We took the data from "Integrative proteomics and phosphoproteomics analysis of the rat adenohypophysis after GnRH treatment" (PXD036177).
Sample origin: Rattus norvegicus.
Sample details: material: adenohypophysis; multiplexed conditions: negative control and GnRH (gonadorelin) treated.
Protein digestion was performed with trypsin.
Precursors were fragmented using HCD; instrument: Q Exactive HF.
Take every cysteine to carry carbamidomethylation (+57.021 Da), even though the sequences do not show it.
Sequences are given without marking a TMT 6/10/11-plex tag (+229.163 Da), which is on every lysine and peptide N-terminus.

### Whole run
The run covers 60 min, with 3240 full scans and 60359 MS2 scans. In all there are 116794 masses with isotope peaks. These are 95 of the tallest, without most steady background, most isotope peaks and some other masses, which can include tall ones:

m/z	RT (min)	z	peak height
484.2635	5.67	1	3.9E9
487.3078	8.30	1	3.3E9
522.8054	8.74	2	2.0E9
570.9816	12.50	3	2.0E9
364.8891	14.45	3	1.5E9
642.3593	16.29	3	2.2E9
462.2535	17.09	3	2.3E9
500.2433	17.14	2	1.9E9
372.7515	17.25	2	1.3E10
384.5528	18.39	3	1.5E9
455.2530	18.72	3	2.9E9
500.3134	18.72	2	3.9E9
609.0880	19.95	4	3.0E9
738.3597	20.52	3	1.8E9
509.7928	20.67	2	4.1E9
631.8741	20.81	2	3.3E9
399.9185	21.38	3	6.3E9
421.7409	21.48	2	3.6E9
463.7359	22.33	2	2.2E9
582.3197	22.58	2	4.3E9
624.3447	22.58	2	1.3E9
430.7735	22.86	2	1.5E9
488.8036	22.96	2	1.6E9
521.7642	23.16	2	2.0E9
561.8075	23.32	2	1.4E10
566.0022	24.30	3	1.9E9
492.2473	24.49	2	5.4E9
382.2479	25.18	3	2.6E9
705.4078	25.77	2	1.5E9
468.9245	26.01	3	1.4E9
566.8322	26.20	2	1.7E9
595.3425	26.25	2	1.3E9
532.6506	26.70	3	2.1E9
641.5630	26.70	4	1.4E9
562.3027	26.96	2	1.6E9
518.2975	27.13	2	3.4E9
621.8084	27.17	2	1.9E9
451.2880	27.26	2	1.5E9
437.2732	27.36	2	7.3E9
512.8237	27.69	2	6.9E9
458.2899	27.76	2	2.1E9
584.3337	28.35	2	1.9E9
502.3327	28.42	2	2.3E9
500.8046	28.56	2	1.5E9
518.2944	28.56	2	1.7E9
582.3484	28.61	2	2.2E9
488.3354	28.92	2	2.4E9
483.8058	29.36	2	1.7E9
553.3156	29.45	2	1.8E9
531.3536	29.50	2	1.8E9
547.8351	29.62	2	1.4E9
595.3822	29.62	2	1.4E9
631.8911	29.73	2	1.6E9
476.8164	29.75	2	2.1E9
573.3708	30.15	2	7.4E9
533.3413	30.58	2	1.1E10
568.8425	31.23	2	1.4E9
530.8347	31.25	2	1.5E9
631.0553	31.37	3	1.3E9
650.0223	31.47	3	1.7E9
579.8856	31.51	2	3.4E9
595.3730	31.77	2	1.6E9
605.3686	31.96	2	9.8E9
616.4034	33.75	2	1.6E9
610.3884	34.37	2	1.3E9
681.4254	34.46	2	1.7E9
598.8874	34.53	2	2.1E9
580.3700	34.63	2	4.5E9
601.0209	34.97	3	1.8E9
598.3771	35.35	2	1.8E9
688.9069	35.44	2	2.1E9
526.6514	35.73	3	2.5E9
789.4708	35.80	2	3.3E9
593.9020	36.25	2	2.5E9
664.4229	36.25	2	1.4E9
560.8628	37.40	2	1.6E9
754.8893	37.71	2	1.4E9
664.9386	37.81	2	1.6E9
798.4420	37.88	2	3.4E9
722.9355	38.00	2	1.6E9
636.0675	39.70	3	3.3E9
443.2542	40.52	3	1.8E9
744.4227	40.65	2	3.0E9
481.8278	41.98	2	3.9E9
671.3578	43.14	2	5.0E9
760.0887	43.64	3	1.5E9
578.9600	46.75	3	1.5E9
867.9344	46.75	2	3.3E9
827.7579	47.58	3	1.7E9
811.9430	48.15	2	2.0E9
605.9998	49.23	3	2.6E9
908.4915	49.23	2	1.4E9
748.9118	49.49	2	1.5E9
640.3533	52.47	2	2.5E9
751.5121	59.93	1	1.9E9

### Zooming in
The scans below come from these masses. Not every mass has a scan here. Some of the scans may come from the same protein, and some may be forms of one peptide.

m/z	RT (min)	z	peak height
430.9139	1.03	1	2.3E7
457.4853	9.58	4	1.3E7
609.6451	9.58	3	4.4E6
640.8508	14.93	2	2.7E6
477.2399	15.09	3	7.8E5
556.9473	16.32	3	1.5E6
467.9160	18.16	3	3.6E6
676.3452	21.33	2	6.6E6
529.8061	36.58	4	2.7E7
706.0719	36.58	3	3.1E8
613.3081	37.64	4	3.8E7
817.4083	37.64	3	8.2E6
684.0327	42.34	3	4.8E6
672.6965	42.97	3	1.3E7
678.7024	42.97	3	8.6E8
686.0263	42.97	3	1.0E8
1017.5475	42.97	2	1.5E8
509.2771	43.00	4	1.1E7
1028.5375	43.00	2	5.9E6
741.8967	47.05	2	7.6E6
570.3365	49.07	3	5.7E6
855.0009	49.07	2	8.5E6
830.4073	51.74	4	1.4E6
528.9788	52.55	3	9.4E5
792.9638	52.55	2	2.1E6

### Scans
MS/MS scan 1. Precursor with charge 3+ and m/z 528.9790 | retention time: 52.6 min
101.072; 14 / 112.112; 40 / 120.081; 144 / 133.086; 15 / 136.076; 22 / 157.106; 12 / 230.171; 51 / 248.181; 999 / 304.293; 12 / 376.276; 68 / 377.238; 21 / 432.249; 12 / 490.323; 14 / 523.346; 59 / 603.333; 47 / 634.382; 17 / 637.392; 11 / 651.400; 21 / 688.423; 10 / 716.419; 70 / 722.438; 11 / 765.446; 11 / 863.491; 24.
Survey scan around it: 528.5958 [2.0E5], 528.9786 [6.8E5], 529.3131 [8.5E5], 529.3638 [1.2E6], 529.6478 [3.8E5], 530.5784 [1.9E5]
Rank 1: FPELFAQFK
Probability: 99%
Alternatives: none
Peak labels:
m/z 101.072: imm. Q
m/z 120.081: imm. F
m/z 230.171: tag ion
m/z 376.276: y1
m/z 377.238: b1
m/z 523.346: y2
m/z 603.333: b3
m/z 634.382: y3-17
m/z 651.400: y3
m/z 688.423: a4
m/z 716.419: b4
m/z 722.438: y4
m/z 863.491: b5

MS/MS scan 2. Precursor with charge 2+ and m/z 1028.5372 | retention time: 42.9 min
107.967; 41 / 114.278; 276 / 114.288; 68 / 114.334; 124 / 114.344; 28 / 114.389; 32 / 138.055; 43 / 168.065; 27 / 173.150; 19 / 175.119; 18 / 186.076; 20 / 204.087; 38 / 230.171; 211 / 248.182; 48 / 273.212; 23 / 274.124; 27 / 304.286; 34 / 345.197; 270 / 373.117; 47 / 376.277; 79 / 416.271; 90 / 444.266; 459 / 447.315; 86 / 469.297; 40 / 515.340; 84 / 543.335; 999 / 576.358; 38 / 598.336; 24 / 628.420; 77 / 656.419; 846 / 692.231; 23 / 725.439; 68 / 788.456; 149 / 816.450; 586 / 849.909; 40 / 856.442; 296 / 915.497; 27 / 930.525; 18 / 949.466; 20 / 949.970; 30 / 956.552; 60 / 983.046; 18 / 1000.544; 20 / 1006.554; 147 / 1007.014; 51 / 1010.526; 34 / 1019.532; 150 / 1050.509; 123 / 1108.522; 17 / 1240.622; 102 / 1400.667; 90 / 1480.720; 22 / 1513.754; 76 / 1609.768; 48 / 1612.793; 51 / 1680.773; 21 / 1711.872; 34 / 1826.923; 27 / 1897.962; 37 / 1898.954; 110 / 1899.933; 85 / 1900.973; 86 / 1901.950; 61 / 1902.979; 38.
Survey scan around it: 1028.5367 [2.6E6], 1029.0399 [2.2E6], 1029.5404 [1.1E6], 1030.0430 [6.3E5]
Rank 1: DVVICPDTSLEEAK, carrying a sodium ion in place of a proton (+21.982 Da) at an undetermined site
Probability: 90%
Alternatives: none
Peak labels:
m/z 230.171: tag ion
m/z 274.124: internal-IC
m/z 345.197: b1
m/z 376.277: y1
m/z 416.271: a2
m/z 444.266: b2
m/z 447.315: y2
m/z 515.340: a3
m/z 543.335: b3
m/z 576.358: y3
m/z 628.420: a4
m/z 656.419: b4
m/z 788.456: a5
m/z 816.450: b5
m/z 856.442: y13(2+)
m/z 1006.554: y7
m/z 1019.532: p-18(2+)
m/z 1050.509: b7
m/z 1240.622: y9
m/z 1400.667: y10
m/z 1480.720: b11
m/z 1513.754: y11
m/z 1609.768: b12
m/z 1612.793: y12
m/z 1680.773: b13
m/z 1711.872: y13

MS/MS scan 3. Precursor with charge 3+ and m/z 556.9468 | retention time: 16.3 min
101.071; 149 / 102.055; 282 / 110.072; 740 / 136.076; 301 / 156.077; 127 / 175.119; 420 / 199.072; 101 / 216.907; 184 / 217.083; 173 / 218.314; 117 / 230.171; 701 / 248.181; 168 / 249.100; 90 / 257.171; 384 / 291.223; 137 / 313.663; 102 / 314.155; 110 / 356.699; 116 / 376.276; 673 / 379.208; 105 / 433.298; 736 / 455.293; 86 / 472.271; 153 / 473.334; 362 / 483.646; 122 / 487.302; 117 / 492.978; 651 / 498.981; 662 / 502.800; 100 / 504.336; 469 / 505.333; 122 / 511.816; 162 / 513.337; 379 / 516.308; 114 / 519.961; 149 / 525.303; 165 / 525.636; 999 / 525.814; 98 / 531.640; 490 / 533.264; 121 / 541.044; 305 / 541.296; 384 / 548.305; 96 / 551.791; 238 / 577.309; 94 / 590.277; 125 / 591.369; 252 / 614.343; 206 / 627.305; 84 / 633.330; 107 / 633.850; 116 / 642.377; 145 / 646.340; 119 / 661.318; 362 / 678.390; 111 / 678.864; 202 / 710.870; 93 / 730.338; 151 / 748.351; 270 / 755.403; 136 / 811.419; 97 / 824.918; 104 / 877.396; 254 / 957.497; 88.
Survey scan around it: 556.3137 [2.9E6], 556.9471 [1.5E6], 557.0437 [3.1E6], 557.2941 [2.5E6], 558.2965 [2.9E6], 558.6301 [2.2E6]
Rank 1: GMDGASENSSAGK
Probability: 99%
Alternatives: none
Peak labels:
m/z 102.055: imm. E
m/z 230.171: tag ion
m/z 376.276: y1
m/z 433.298: y2
m/z 487.302: y3-17
m/z 504.336: y3
m/z 533.264: b3
m/z 590.277: b4
m/z 591.369: y4
m/z 661.318: b5
m/z 678.390: y5
m/z 730.338: b6-18
m/z 748.351: b6
m/z 877.396: b7

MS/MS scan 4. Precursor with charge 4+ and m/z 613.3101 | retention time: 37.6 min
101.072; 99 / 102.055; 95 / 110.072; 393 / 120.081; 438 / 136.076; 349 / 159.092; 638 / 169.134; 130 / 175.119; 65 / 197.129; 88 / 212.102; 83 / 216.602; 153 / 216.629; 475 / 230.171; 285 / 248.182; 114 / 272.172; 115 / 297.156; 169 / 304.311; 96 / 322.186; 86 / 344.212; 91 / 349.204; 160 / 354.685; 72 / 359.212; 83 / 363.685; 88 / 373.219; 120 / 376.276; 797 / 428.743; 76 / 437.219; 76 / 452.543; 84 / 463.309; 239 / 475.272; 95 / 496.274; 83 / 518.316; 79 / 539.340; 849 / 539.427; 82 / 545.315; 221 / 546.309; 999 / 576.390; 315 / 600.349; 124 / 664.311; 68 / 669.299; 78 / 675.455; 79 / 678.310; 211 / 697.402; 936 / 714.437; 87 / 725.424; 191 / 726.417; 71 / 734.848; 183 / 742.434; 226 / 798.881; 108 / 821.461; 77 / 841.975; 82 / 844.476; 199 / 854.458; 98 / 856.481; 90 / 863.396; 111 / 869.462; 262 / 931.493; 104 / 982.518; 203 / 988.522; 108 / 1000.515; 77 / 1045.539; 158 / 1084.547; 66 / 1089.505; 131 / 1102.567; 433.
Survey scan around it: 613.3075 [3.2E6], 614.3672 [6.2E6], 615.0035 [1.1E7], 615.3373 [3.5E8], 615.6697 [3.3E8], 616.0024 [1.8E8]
Rank 1: EHTEFTDHELQEWYK
Probability: 99%
Alternatives: none
Peak labels:
m/z 101.072: imm. Q
m/z 102.055: imm. E
m/z 110.072: imm. H
m/z 120.081: imm. F
m/z 136.076: imm. Y
m/z 159.092: imm. W
m/z 230.171: tag ion
m/z 354.685: b4-18(2+)
m/z 359.212: b1
m/z 363.685: b4(2+)
m/z 376.276: y1
m/z 437.219: b5(2+)
m/z 452.543: b9(3+)
m/z 496.274: b2
m/z 539.340: y2
m/z 669.299: b9-18(2+)
m/z 678.310: b9(2+)
m/z 725.424: y3
m/z 734.848: b10(2+)
m/z 798.881: b11(2+)
m/z 854.458: y4
m/z 863.396: b12(2+)
m/z 982.518: y5
m/z 1089.505: b7

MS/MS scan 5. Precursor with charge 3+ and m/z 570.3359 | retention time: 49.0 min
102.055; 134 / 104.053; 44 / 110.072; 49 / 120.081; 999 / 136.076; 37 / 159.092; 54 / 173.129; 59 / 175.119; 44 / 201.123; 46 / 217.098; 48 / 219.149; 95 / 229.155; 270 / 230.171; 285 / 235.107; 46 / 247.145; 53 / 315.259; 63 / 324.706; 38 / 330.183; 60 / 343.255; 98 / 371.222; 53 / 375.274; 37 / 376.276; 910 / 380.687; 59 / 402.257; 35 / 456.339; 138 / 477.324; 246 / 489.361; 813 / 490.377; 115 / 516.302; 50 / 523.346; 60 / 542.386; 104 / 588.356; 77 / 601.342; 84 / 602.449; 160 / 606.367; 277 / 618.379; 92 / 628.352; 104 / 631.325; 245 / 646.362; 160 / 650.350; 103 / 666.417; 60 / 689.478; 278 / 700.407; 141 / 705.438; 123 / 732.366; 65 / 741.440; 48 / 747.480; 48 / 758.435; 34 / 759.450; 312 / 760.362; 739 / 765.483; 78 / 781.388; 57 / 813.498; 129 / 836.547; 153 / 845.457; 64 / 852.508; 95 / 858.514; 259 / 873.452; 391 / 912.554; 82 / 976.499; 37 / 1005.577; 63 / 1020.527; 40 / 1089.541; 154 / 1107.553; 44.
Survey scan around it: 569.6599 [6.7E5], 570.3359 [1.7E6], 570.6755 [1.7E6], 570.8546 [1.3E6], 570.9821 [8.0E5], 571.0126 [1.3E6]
Rank 1: ATNDEIFSILK
Probability: 99%
Alternatives: none
Peak labels:
m/z 102.055: imm. E
m/z 120.081: imm. F
m/z 173.129: internal-SI-28
m/z 201.123: internal-SI
m/z 217.098: internal-FS-18
m/z 230.171: tag ion
m/z 235.107: internal-FS
m/z 376.276: y1
m/z 402.257: b2
m/z 489.361: y2
m/z 516.302: b3
m/z 588.356: y8-18(2+)
m/z 602.449: y3
m/z 631.325: b4
m/z 689.478: y4
m/z 760.362: b5
m/z 836.547: y5
m/z 845.457: a6
m/z 873.452: b6
m/z 1020.527: b7
m/z 1089.541: b8-18
m/z 1107.553: b8

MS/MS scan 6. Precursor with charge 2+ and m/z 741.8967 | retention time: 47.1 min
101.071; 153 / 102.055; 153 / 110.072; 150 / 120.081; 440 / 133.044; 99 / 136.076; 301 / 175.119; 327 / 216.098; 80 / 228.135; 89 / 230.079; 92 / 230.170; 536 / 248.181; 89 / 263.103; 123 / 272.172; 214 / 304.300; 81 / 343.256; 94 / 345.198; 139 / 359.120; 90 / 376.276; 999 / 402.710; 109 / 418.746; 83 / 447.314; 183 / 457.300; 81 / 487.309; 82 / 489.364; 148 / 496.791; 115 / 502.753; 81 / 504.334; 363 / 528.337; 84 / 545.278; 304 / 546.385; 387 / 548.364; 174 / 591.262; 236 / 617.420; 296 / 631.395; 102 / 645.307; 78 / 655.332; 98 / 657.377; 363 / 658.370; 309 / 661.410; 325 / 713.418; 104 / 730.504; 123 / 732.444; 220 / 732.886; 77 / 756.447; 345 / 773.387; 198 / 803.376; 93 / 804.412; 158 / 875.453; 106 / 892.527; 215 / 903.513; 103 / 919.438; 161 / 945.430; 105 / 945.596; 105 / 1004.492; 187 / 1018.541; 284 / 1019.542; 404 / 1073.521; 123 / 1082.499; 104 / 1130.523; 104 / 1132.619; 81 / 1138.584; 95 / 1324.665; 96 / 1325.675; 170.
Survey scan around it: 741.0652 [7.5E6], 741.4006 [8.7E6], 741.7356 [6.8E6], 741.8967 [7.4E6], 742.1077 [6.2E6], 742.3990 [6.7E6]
Rank 1: DMDLSQYIIR
Probability: 90%
Alternatives: none
Peak labels:
m/z 101.071: imm. Q
m/z 136.076: imm. Y
m/z 175.119: y1
m/z 230.170: tag ion
m/z 345.198: b1
m/z 591.262: b3
m/z 732.886: p-18(2+)
m/z 892.527: y7
m/z 919.438: b6
m/z 1082.499: b7
m/z 1138.584: y9

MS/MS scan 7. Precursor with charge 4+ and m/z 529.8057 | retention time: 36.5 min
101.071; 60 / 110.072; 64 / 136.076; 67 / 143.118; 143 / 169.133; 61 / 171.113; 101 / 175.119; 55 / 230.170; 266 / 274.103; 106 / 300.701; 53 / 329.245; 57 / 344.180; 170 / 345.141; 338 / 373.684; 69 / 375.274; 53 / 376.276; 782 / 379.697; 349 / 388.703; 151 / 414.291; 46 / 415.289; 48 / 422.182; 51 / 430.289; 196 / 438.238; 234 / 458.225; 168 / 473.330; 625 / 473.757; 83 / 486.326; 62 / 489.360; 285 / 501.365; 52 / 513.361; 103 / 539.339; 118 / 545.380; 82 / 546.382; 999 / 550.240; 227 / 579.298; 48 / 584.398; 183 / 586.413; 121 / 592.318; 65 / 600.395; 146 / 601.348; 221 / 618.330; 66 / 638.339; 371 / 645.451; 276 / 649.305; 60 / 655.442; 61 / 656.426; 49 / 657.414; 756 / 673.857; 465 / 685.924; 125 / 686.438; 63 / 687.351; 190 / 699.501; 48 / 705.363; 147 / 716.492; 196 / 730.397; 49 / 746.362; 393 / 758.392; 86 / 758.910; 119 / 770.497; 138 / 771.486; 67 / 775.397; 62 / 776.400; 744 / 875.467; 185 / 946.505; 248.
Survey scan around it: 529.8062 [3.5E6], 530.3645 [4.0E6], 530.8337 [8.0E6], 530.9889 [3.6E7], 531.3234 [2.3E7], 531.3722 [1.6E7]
Rank 1: VTVAGLAGKDPVQCSR
Probability: 99%
Alternatives: none
Peak labels:
m/z 101.071: imm. Q
m/z 175.119: y1
m/z 230.170: tag ion
m/z 373.684: y6(2+)
m/z 422.182: y3
m/z 430.289: b2
m/z 486.326: internal-AGK
m/z 501.365: a3
m/z 550.240: y4
m/z 600.395: b4
m/z 601.348: internal-AGKD
m/z 638.339: y9(2+)
m/z 649.305: y5
m/z 657.414: b5
m/z 673.857: y10(2+)
m/z 685.924: b10(2+)
m/z 730.397: y11(2+)
m/z 746.362: y6
m/z 758.910: y12(2+)
m/z 770.497: b6

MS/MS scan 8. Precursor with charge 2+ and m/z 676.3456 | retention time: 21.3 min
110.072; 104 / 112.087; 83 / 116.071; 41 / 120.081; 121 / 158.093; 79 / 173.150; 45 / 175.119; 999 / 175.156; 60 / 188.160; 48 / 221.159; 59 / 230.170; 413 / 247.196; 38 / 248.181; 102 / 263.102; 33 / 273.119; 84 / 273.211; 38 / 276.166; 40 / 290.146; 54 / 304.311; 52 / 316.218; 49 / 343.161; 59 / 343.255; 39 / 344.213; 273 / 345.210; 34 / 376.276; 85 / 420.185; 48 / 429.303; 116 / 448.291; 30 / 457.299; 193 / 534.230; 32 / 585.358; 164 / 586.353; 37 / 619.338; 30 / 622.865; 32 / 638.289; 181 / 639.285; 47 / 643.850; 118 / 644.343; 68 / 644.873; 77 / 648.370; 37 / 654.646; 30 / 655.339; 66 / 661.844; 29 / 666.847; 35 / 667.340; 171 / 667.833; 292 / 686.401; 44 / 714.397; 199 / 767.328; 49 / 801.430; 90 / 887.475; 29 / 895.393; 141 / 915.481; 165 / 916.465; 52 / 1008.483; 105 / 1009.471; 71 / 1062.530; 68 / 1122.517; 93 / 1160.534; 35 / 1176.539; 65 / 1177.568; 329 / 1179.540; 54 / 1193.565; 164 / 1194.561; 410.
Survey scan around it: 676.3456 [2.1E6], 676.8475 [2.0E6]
Rank 1: NIQESNFDR
Probability: 99%
Alternatives: none
Peak labels:
m/z 112.087: imm. R-17
m/z 120.081: imm. F
m/z 158.093: y1-17
m/z 175.119: y1
m/z 230.170: tag ion
m/z 263.102: internal-FD
m/z 273.119: y2-17
m/z 290.146: y2
m/z 316.218: a1
m/z 344.213: b1
m/z 420.185: y3-17
m/z 429.303: a2
m/z 457.299: b2
m/z 534.230: y4-17
m/z 585.358: b3
m/z 638.289: y5
m/z 667.340: p-18(2+)
m/z 667.833: p-17(2+)
m/z 686.401: a4
m/z 714.397: b4
m/z 767.328: y6
m/z 801.430: b5
m/z 887.475: a6
m/z 895.393: y7
m/z 915.481: b6
m/z 1008.483: y8
m/z 1062.530: b7
m/z 1160.534: b8-17
m/z 1177.568: b8

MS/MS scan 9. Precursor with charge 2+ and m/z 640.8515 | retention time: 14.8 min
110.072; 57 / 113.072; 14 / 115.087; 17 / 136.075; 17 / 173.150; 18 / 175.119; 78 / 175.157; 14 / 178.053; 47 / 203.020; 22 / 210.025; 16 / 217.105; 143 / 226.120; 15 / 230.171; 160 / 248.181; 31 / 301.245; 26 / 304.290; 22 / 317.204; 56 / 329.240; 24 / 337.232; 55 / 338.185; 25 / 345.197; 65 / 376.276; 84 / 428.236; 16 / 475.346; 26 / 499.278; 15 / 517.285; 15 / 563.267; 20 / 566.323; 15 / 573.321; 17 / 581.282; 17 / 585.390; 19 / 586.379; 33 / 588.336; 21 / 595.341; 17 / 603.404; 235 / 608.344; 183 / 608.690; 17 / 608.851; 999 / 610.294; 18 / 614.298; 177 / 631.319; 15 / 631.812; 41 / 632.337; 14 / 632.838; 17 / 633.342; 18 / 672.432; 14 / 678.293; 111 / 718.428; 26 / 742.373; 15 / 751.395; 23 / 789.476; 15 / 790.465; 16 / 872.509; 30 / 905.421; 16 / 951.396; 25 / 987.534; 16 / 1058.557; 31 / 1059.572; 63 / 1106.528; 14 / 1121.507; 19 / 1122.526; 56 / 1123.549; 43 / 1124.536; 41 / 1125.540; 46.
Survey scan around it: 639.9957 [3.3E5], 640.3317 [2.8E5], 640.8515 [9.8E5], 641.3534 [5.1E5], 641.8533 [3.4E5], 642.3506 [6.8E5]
Rank 1: DM[+15.9949]AN[+0.9840]QVK
Probability: 99%
Alternatives: none
Peak labels:
m/z 230.171: tag ion
m/z 317.204: a1
m/z 345.197: b1
m/z 376.276: y1
m/z 428.236: b2-64
m/z 475.346: y2
m/z 563.267: b3
m/z 585.390: y3-18
m/z 586.379: y3-17
m/z 603.404: y3
m/z 608.851: p-64(2+)
m/z 614.298: b4-64
m/z 632.337: p-17(2+)
m/z 632.838: p-17(2+) M+1
m/z 633.342: p-17(2+) M+2
m/z 678.293: b4
m/z 718.428: y4
m/z 789.476: y5
m/z 872.509: y6-64
m/z 905.421: b6

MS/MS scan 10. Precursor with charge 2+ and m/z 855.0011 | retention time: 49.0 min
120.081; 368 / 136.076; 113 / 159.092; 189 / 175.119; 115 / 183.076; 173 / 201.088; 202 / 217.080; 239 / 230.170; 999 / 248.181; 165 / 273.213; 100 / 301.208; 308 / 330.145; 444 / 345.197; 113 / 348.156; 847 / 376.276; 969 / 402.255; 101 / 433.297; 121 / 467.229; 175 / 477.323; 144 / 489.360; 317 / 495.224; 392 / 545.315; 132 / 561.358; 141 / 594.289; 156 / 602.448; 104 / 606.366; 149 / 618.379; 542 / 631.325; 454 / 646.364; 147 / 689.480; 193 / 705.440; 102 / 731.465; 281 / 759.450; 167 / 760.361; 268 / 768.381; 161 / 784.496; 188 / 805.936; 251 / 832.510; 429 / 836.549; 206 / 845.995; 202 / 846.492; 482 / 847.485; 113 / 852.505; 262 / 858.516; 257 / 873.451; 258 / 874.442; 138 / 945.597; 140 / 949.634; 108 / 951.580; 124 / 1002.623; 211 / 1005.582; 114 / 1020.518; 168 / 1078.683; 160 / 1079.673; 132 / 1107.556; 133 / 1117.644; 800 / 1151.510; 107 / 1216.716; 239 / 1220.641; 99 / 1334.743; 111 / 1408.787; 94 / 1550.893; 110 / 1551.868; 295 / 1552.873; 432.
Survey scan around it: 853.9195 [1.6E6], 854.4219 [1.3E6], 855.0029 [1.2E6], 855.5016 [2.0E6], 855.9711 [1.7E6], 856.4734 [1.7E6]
Same neutral mass as scan 5, at another charge and at about the same time. The peaks in common include scan 5's b6, b7, b8, y1, y2, y3, y4 and y5.
Rank 1: ATNDEIFSILK
Probability: 99%
Alternatives: none
Peak labels:
m/z 120.081: imm. F
m/z 230.170: tag ion
m/z 273.213: a1
m/z 301.208: b1
m/z 376.276: y1
m/z 402.255: b2
m/z 489.360: y2
m/z 602.448: y3
m/z 631.325: b4
m/z 689.480: y4
m/z 760.361: b5
m/z 836.549: y5
m/z 845.995: p-18(2+)
m/z 846.492: p-17(2+)
m/z 873.451: b6
m/z 949.634: y6
m/z 1020.518: b7
m/z 1078.683: y7
m/z 1107.556: b8
m/z 1220.641: b9
m/z 1408.787: y10

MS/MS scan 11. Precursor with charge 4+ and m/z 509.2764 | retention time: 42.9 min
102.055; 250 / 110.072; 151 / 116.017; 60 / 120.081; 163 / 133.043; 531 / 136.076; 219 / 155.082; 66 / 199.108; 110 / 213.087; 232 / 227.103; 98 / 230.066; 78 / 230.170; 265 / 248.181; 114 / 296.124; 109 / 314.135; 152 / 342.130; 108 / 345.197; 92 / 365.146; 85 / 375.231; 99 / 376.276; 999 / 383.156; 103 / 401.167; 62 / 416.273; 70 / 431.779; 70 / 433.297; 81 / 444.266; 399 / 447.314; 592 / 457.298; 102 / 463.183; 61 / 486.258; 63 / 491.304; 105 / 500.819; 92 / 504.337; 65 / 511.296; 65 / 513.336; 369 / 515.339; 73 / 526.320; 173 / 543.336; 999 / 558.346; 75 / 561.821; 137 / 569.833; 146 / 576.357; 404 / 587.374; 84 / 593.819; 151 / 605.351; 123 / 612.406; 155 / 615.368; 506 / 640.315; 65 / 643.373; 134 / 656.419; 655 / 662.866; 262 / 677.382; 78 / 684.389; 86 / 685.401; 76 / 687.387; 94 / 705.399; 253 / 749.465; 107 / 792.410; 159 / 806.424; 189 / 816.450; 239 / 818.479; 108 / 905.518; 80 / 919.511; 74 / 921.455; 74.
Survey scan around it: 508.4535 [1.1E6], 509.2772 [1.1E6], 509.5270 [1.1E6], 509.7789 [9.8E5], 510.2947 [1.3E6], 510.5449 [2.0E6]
Against scan 2, this peptide measures about 21.98 Da lighter. Shared peaks include that scan's b1, b2, b3, b4, b5, y1, y2 and y3.
Rank 1: DVVICPDTSLEEAK
Probability: 99%
Alternatives: none
Peak labels:
m/z 102.055: imm. E
m/z 133.043: imm. C(cam)
m/z 213.087: internal-PD
m/z 230.170: tag ion
m/z 296.124: internal-PDT-18
m/z 314.135: internal-PDT
m/z 345.197: b1
m/z 376.276: y1
m/z 401.167: internal-PDTS
m/z 416.273: a2
m/z 444.266: b2
m/z 447.314: y2
m/z 515.339: a3
m/z 543.336: b3
m/z 558.346: y3-18
m/z 576.357: y3
m/z 656.419: b4
m/z 687.387: y4-18
m/z 705.399: y4
m/z 816.450: b5
m/z 818.479: y5
m/z 905.518: y6

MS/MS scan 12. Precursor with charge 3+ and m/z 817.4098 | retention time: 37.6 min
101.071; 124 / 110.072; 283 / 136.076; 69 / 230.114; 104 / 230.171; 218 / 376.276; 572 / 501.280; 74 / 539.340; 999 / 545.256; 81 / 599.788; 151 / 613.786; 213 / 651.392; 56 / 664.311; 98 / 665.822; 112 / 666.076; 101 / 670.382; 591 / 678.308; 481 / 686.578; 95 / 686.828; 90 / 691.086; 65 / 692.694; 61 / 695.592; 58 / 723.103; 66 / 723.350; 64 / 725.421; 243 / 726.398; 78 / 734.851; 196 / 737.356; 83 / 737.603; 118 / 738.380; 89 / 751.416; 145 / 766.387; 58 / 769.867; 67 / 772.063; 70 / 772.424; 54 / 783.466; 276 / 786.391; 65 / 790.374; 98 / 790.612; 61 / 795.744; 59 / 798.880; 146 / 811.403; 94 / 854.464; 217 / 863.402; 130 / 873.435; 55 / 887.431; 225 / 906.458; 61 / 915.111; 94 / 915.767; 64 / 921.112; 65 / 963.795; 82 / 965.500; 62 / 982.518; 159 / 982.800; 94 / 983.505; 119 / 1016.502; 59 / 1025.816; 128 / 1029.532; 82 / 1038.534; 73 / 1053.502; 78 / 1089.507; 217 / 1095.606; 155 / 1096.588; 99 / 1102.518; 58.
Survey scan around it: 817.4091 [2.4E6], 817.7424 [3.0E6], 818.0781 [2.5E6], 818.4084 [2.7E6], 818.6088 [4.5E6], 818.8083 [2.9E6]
The same neutral mass as scan 4, in a different charge state and at about the same time. The peaks in common include that scan's b10(2+), b11(2+), b12(2+), y1, y2, y3, y4 and y5.
Rank 1: EHTEFTDHELQEWYK
Probability: 98%
Alternatives: none
Peak labels:
m/z 101.071: imm. Q
m/z 110.072: imm. H
m/z 136.076: imm. Y
m/z 230.171: tag ion
m/z 376.276: y1
m/z 539.340: y2
m/z 545.256: b7(2+)
m/z 613.786: b8(2+)
m/z 678.308: b9(2+)
m/z 725.421: y3
m/z 734.851: b10(2+)
m/z 790.374: b11-17(2+)
m/z 798.880: b11(2+)
m/z 811.403: p-18(3+)
m/z 854.464: y4
m/z 863.402: b12(2+)
m/z 873.435: b5
m/z 965.500: y5-17
m/z 982.518: y5
m/z 1089.507: b7
m/z 1095.606: y6

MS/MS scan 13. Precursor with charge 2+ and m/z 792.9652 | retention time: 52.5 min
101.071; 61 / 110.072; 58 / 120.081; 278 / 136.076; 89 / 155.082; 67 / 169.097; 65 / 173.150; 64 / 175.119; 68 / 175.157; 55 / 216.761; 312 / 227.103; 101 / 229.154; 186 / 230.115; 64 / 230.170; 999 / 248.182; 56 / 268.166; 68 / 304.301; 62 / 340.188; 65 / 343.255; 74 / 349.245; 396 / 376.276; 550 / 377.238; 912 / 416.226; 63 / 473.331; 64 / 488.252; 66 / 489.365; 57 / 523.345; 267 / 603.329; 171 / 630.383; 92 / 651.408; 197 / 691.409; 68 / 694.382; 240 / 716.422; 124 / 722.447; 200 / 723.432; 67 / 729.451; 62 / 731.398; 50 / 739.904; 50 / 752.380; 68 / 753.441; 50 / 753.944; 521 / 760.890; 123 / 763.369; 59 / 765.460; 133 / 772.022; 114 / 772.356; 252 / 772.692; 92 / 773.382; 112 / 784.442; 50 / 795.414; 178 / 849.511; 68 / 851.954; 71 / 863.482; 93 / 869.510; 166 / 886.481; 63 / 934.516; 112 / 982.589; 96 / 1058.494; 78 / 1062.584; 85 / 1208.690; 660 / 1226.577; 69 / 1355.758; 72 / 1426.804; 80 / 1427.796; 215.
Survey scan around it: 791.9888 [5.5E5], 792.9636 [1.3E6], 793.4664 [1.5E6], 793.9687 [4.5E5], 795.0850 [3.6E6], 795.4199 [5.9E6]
The same neutral mass as scan 1, in a different charge state and at about the same time. Recurring here: scan 1's b1, b3, b4, b5, y1, y2, y3 and y4.
Rank 1: FPELFAQFK
Probability: 99%
Alternatives: none
Peak labels:
m/z 101.071: imm. Q
m/z 120.081: imm. F
m/z 227.103: internal-PE
m/z 230.170: tag ion
m/z 340.188: internal-PEL
m/z 349.245: a1
m/z 376.276: y1
m/z 377.238: b1
m/z 523.345: y2
m/z 603.329: b3
m/z 651.408: y3
m/z 716.422: b4
m/z 722.447: y4
m/z 784.442: p-17(2+)
m/z 863.482: b5
m/z 869.510: y5
m/z 934.516: b6
m/z 982.589: y6
m/z 1062.584: b7
m/z 1208.690: y8

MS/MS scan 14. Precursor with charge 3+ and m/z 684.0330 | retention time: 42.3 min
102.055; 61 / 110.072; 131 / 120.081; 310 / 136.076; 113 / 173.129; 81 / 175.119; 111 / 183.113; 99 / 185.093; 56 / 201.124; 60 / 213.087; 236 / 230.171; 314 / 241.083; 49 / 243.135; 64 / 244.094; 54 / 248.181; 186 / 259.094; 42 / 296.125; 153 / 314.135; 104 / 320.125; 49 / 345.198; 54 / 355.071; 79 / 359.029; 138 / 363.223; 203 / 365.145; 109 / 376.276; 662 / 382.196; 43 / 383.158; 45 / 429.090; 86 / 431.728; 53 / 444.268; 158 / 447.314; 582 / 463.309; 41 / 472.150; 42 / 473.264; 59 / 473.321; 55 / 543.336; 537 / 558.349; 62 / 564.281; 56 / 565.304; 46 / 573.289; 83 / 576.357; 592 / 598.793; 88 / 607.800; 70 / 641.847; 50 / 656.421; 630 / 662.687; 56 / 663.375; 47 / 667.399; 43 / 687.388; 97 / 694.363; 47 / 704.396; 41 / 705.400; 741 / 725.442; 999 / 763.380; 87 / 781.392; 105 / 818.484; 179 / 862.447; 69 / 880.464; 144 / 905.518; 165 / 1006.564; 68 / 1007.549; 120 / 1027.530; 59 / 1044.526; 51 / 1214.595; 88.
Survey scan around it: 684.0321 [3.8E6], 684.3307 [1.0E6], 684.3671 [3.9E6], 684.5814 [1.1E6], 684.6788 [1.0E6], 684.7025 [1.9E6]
Compared with scan 11, this peptide measures about 16.00 Da heavier. Recurring here: that scan's b3, b4, y1, y2, y3, y4, y5 and y6.
Rank 1: DVVICP[+15.9949]DTSLEEAK
Probability: 75%
Alternatives: another sequence or form, 25%
Peak labels:
m/z 102.055: imm. E
m/z 173.129: internal-SL-28
m/z 183.113: internal-SL-18
m/z 201.124: internal-SL
m/z 230.171: tag ion
m/z 241.083: internal-EE-18
m/z 243.135: internal-LE
m/z 259.094: internal-EE
m/z 345.198: b1
m/z 376.276: y1
m/z 444.268: b2
m/z 447.314: y2
m/z 543.336: b3
m/z 558.349: y3-18
m/z 576.357: y3
m/z 656.421: b4
m/z 687.388: y4-18
m/z 705.400: y4
m/z 818.484: y5
m/z 905.518: y6
m/z 1006.564: y7
m/z 1044.526: b7
m/z 1214.595: b9-18

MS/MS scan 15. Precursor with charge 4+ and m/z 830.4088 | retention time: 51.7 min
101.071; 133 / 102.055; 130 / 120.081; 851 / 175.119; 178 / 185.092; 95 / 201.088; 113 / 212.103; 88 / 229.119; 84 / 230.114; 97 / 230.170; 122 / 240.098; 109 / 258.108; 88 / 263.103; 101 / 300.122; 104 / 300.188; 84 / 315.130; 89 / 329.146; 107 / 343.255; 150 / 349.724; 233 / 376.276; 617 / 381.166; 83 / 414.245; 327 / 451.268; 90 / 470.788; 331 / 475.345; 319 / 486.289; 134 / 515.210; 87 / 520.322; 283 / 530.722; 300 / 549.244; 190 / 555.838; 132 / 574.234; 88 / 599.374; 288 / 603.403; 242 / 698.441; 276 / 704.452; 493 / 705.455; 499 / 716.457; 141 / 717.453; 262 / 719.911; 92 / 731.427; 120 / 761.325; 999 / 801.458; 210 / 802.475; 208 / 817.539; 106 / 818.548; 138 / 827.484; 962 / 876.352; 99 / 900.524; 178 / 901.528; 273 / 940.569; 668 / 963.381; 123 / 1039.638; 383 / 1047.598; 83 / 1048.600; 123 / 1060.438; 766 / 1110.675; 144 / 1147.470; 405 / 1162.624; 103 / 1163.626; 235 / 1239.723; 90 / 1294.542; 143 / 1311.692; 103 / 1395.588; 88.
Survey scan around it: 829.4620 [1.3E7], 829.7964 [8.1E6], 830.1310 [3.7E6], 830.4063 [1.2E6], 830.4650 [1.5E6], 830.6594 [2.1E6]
Rank 1: QQLVELVAEQADLEQTFSPSDPDCVDR
Probability: 99%
Alternatives: none
Peak labels:
m/z 101.071: imm. Q
m/z 102.055: imm. E
m/z 120.081: imm. F
m/z 175.119: y1
m/z 185.092: internal-SP
m/z 201.088: internal-AE
m/z 212.103: internal-QT-18
m/z 229.119: internal-VE
m/z 230.114: internal-QT
m/z 230.170: tag ion
m/z 240.098: internal-EQ-18
m/z 258.108: internal-EQ
m/z 300.122: internal-PSD
m/z 315.130: internal-QAD
m/z 329.146: internal-AEQ
m/z 381.166: y6(2+)
m/z 486.289: b2
m/z 530.722: y9(2+)
m/z 549.244: y4
m/z 574.234: y10(2+)
m/z 599.374: b3
m/z 698.441: b4
m/z 761.325: y6
m/z 827.484: b5
m/z 876.352: y7
m/z 940.569: b6
m/z 963.381: y8
m/z 1039.638: b7
m/z 1060.438: y9
m/z 1110.675: b8
m/z 1147.470: y10
m/z 1239.723: b9
m/z 1294.542: y11
m/z 1395.588: y12
Probable second peptide in the scan: LLSEEVFDFSSGQITQVK (3+), giving y1 376.276, y2 475.345, y3 603.403, y4 704.452, b5 801.458, y5 817.539, b6 900.524, b7 1047.598, b8 1162.624

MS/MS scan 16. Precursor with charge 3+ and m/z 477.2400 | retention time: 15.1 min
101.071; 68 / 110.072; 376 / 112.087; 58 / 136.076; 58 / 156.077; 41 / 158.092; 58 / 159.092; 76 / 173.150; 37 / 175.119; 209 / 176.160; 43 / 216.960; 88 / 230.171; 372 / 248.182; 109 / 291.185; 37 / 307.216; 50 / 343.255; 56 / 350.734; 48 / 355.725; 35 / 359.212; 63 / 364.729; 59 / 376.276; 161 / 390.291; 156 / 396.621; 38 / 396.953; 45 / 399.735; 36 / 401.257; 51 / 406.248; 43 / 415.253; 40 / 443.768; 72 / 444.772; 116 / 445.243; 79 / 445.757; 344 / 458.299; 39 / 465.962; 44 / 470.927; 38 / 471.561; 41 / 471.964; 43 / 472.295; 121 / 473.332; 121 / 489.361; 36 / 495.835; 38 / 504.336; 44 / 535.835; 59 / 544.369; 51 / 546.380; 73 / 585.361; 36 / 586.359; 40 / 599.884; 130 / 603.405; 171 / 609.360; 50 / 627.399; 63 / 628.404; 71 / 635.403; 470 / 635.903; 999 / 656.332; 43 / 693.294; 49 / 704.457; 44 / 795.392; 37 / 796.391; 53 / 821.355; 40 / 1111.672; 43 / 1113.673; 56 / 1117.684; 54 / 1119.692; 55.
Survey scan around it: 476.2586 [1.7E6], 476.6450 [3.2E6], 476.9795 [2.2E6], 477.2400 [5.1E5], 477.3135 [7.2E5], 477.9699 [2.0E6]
Rank 1: EIHQDW[+31.9898]ANR
Probability: 40%
Alternatives: another sequence or form, 60%
Peak labels:
m/z 101.071: imm. Q
m/z 110.072: imm. H
m/z 112.087: imm. R-17
m/z 158.092: y1-17
m/z 159.092: imm. W
m/z 175.119: y1
m/z 230.171: tag ion
m/z 359.212: b1
m/z 471.561: p-17(3+)
m/z 472.295: b2
m/z 609.360: b3
m/z 693.294: y5
m/z 821.355: y6

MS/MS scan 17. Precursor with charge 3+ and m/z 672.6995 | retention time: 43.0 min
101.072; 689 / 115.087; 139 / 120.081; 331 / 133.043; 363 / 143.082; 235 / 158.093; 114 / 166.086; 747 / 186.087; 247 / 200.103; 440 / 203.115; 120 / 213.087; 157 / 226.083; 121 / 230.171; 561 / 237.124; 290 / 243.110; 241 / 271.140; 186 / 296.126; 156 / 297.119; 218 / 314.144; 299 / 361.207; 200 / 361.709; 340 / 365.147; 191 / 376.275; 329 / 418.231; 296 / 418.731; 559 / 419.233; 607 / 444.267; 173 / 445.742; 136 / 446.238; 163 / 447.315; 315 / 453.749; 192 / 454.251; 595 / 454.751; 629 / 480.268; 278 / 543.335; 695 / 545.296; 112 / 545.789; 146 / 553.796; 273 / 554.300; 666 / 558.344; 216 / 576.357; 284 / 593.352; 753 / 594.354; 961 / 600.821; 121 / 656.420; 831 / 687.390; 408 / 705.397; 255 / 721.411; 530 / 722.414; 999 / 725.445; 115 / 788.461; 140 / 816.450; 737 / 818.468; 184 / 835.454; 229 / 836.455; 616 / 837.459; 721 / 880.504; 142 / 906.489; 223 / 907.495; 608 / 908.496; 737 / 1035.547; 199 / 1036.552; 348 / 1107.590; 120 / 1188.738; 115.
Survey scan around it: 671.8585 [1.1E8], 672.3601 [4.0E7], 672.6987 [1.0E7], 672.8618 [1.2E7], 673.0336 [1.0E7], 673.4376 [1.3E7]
Rank 1: DVVICPDT[-18.0106]SLEEAK
Probability: 40%
Alternatives: DVVICPD[-18.0106]TSLEEAK, 25%; DVVICPDTS[-18.0106]LEEAK, 15%; DVVICPDTSLE[-18.0106]EAK, 5%
Peak labels, taking the likeliest candidate:
m/z 133.043: imm. C(cam)
m/z 230.171: tag ion
m/z 296.126: internal-PDT[-18.0106]
m/z 376.275: y1
m/z 444.267: b2
m/z 447.315: y2
m/z 543.335: b3
m/z 558.344: y3-18
m/z 576.357: y3
m/z 600.821: y9(2+)
m/z 656.420: b4
m/z 687.390: y4-18
m/z 705.397: y4
m/z 788.461: a5
m/z 816.450: b5
m/z 836.455: y13(2+)

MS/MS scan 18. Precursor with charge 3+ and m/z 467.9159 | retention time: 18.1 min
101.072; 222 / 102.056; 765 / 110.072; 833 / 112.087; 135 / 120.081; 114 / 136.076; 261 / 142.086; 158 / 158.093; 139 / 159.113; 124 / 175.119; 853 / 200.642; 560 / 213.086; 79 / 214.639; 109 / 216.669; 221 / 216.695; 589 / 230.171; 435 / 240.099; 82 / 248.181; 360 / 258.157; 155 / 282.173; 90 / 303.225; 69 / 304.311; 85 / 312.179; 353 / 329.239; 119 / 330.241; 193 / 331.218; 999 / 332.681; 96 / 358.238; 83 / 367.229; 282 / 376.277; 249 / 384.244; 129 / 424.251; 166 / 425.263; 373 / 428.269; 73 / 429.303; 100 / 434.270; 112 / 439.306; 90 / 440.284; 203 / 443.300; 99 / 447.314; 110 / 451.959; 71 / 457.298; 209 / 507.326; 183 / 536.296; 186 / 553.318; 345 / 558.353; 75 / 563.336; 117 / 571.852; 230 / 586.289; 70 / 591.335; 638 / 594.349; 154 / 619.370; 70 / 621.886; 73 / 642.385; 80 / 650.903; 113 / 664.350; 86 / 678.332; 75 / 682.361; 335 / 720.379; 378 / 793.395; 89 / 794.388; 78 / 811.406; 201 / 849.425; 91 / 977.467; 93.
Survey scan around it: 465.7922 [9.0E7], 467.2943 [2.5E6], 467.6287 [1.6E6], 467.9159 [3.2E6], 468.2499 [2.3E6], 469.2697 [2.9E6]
Rank 1: TPYEEQLHR
Probability: 99%
Alternatives: none
Peak labels:
m/z 101.072: imm. Q
m/z 102.056: imm. E
m/z 110.072: imm. H
m/z 112.087: imm. R-17
m/z 136.076: imm. Y
m/z 158.093: y1-17
m/z 175.119: y1
m/z 230.171: tag ion
m/z 303.225: a1
m/z 312.179: y2
m/z 331.218: b1
m/z 332.681: y5-18(2+)
m/z 425.263: y3
m/z 428.269: b2
m/z 536.296: y4-17
m/z 553.318: y4
m/z 563.336: a3
m/z 591.335: b3
m/z 664.350: y5-18
m/z 682.361: y5
m/z 720.379: b4
m/z 793.395: y6-18
m/z 794.388: y6-17
m/z 811.406: y6
m/z 849.425: b5

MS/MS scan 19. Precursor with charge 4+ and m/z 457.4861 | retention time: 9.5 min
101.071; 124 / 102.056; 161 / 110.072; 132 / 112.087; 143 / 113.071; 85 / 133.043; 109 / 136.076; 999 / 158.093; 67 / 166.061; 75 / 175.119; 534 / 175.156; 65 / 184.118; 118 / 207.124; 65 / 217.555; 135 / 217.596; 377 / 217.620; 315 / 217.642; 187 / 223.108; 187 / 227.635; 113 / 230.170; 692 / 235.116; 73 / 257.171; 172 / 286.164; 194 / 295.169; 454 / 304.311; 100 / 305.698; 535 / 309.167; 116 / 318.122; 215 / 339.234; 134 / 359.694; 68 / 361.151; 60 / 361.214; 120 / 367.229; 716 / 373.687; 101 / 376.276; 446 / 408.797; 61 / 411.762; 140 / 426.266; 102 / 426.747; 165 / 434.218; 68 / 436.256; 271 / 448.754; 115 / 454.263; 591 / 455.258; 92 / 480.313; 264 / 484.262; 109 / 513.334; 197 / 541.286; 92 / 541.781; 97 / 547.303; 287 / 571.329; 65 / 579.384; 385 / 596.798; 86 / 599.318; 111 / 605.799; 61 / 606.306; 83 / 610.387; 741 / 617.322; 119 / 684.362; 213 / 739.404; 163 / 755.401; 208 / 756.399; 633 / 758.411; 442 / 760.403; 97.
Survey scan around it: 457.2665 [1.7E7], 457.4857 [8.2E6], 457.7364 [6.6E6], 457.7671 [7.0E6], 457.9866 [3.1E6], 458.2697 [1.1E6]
Rank 1: HSYENDGGQPHK
Probability: 99%
Alternatives: none
Peak labels:
m/z 101.071: imm. Q
m/z 102.056: imm. E
m/z 110.072: imm. H
m/z 136.076: imm. Y
m/z 184.118: b1(2+)
m/z 227.635: b2(2+)
m/z 230.170: tag ion
m/z 257.171: y2(2+)
m/z 305.698: y3(2+)
m/z 309.167: b3(2+)
m/z 339.234: a1
m/z 361.214: y4-17(2+)
m/z 367.229: b1
m/z 373.687: b4(2+)
m/z 376.276: y1
m/z 426.266: a2
m/z 426.747: y6(2+)
m/z 454.263: b2
m/z 484.262: y7(2+)
m/z 513.334: y2
m/z 541.286: y8(2+)
m/z 596.798: y9-18(2+)
m/z 599.318: b3-18
m/z 605.799: y9(2+)
m/z 606.306: y9(2+) M+1
m/z 610.387: y3
m/z 617.322: b3

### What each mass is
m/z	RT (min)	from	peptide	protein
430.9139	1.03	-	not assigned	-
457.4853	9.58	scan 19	HSYENDGGQPHK	Ncbp1
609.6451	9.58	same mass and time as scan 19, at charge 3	HSYENDGGQPHK	Ncbp1
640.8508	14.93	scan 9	DM[+15.9949]AN[+0.9840]QVK	Park7
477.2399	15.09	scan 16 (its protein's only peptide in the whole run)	EIHQDW[+31.9898]ANR (only a guess)	Brk1, if the peptide is right (rests on one peptide)
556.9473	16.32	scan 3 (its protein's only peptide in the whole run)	GMDGASENSSAGK	Rrp15 (rests on one peptide)
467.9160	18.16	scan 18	TPYEEQLHR	Sin3b
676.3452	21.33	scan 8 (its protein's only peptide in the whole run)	NIQESNFDR	Tmed5 (rests on one peptide)
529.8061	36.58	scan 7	VTVAGLAGKDPVQCSR	Park7
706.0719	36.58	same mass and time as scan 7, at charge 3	VTVAGLAGKDPVQCSR	Park7
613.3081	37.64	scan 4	EHTEFTDHELQEWYK	Hpcal1
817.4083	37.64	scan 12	EHTEFTDHELQEWYK	Hpcal1
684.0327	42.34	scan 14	DVVICP[+15.9949]DTSLEEAK (uncertain)	Park7, if the peptide is right
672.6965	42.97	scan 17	DVVICPDT[-18.0106]SLEEAK (site uncertain)	Park7
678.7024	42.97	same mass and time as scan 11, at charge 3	DVVICPDTSLEEAK	Park7
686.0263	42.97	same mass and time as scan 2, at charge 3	DVVICPDTSLEEAK + a sodium ion in place of a proton (+21.982 Da) (site open)	Park7
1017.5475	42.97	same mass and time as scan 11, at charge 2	DVVICPDTSLEEAK	Park7
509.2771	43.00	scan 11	DVVICPDTSLEEAK	Park7
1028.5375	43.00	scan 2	DVVICPDTSLEEAK and a sodium ion in place of a proton (+21.982 Da), position not fixed by the fragments	Park7
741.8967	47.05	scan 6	DMDLSQYIIR	Nat10
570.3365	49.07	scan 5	ATNDEIFSILK	Ncbp1
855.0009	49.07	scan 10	ATNDEIFSILK	Ncbp1
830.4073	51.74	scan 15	QQLVELVAEQADLEQTFSPSDPDCVDR	Api5
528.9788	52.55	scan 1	FPELFAQFK	Sin3b
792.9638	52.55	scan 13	FPELFAQFK	Sin3b

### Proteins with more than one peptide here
- Scans 1, 13 and 18: 2 peptides of SIN3 transcription regulator family member B (Sin3b, A0ABK0LBX2). These scans cover residues 729-737 and 820-828 of its 1479 residues.
- Scans 2, 7, 9, 11 and 17: 3 peptides of Parkinson disease protein 7 homolog (Park7, O88767). These scans cover residues 33-62 and 176-182 of its 189 residues. Scan 14 may belong here too.
- Scans 5, 10 and 19: 2 peptides of Nuclear cap-binding protein subunit 1 (Ncbp1, Q56A27). These scans cover residues 6-17 and 512-522 of its 790 residues.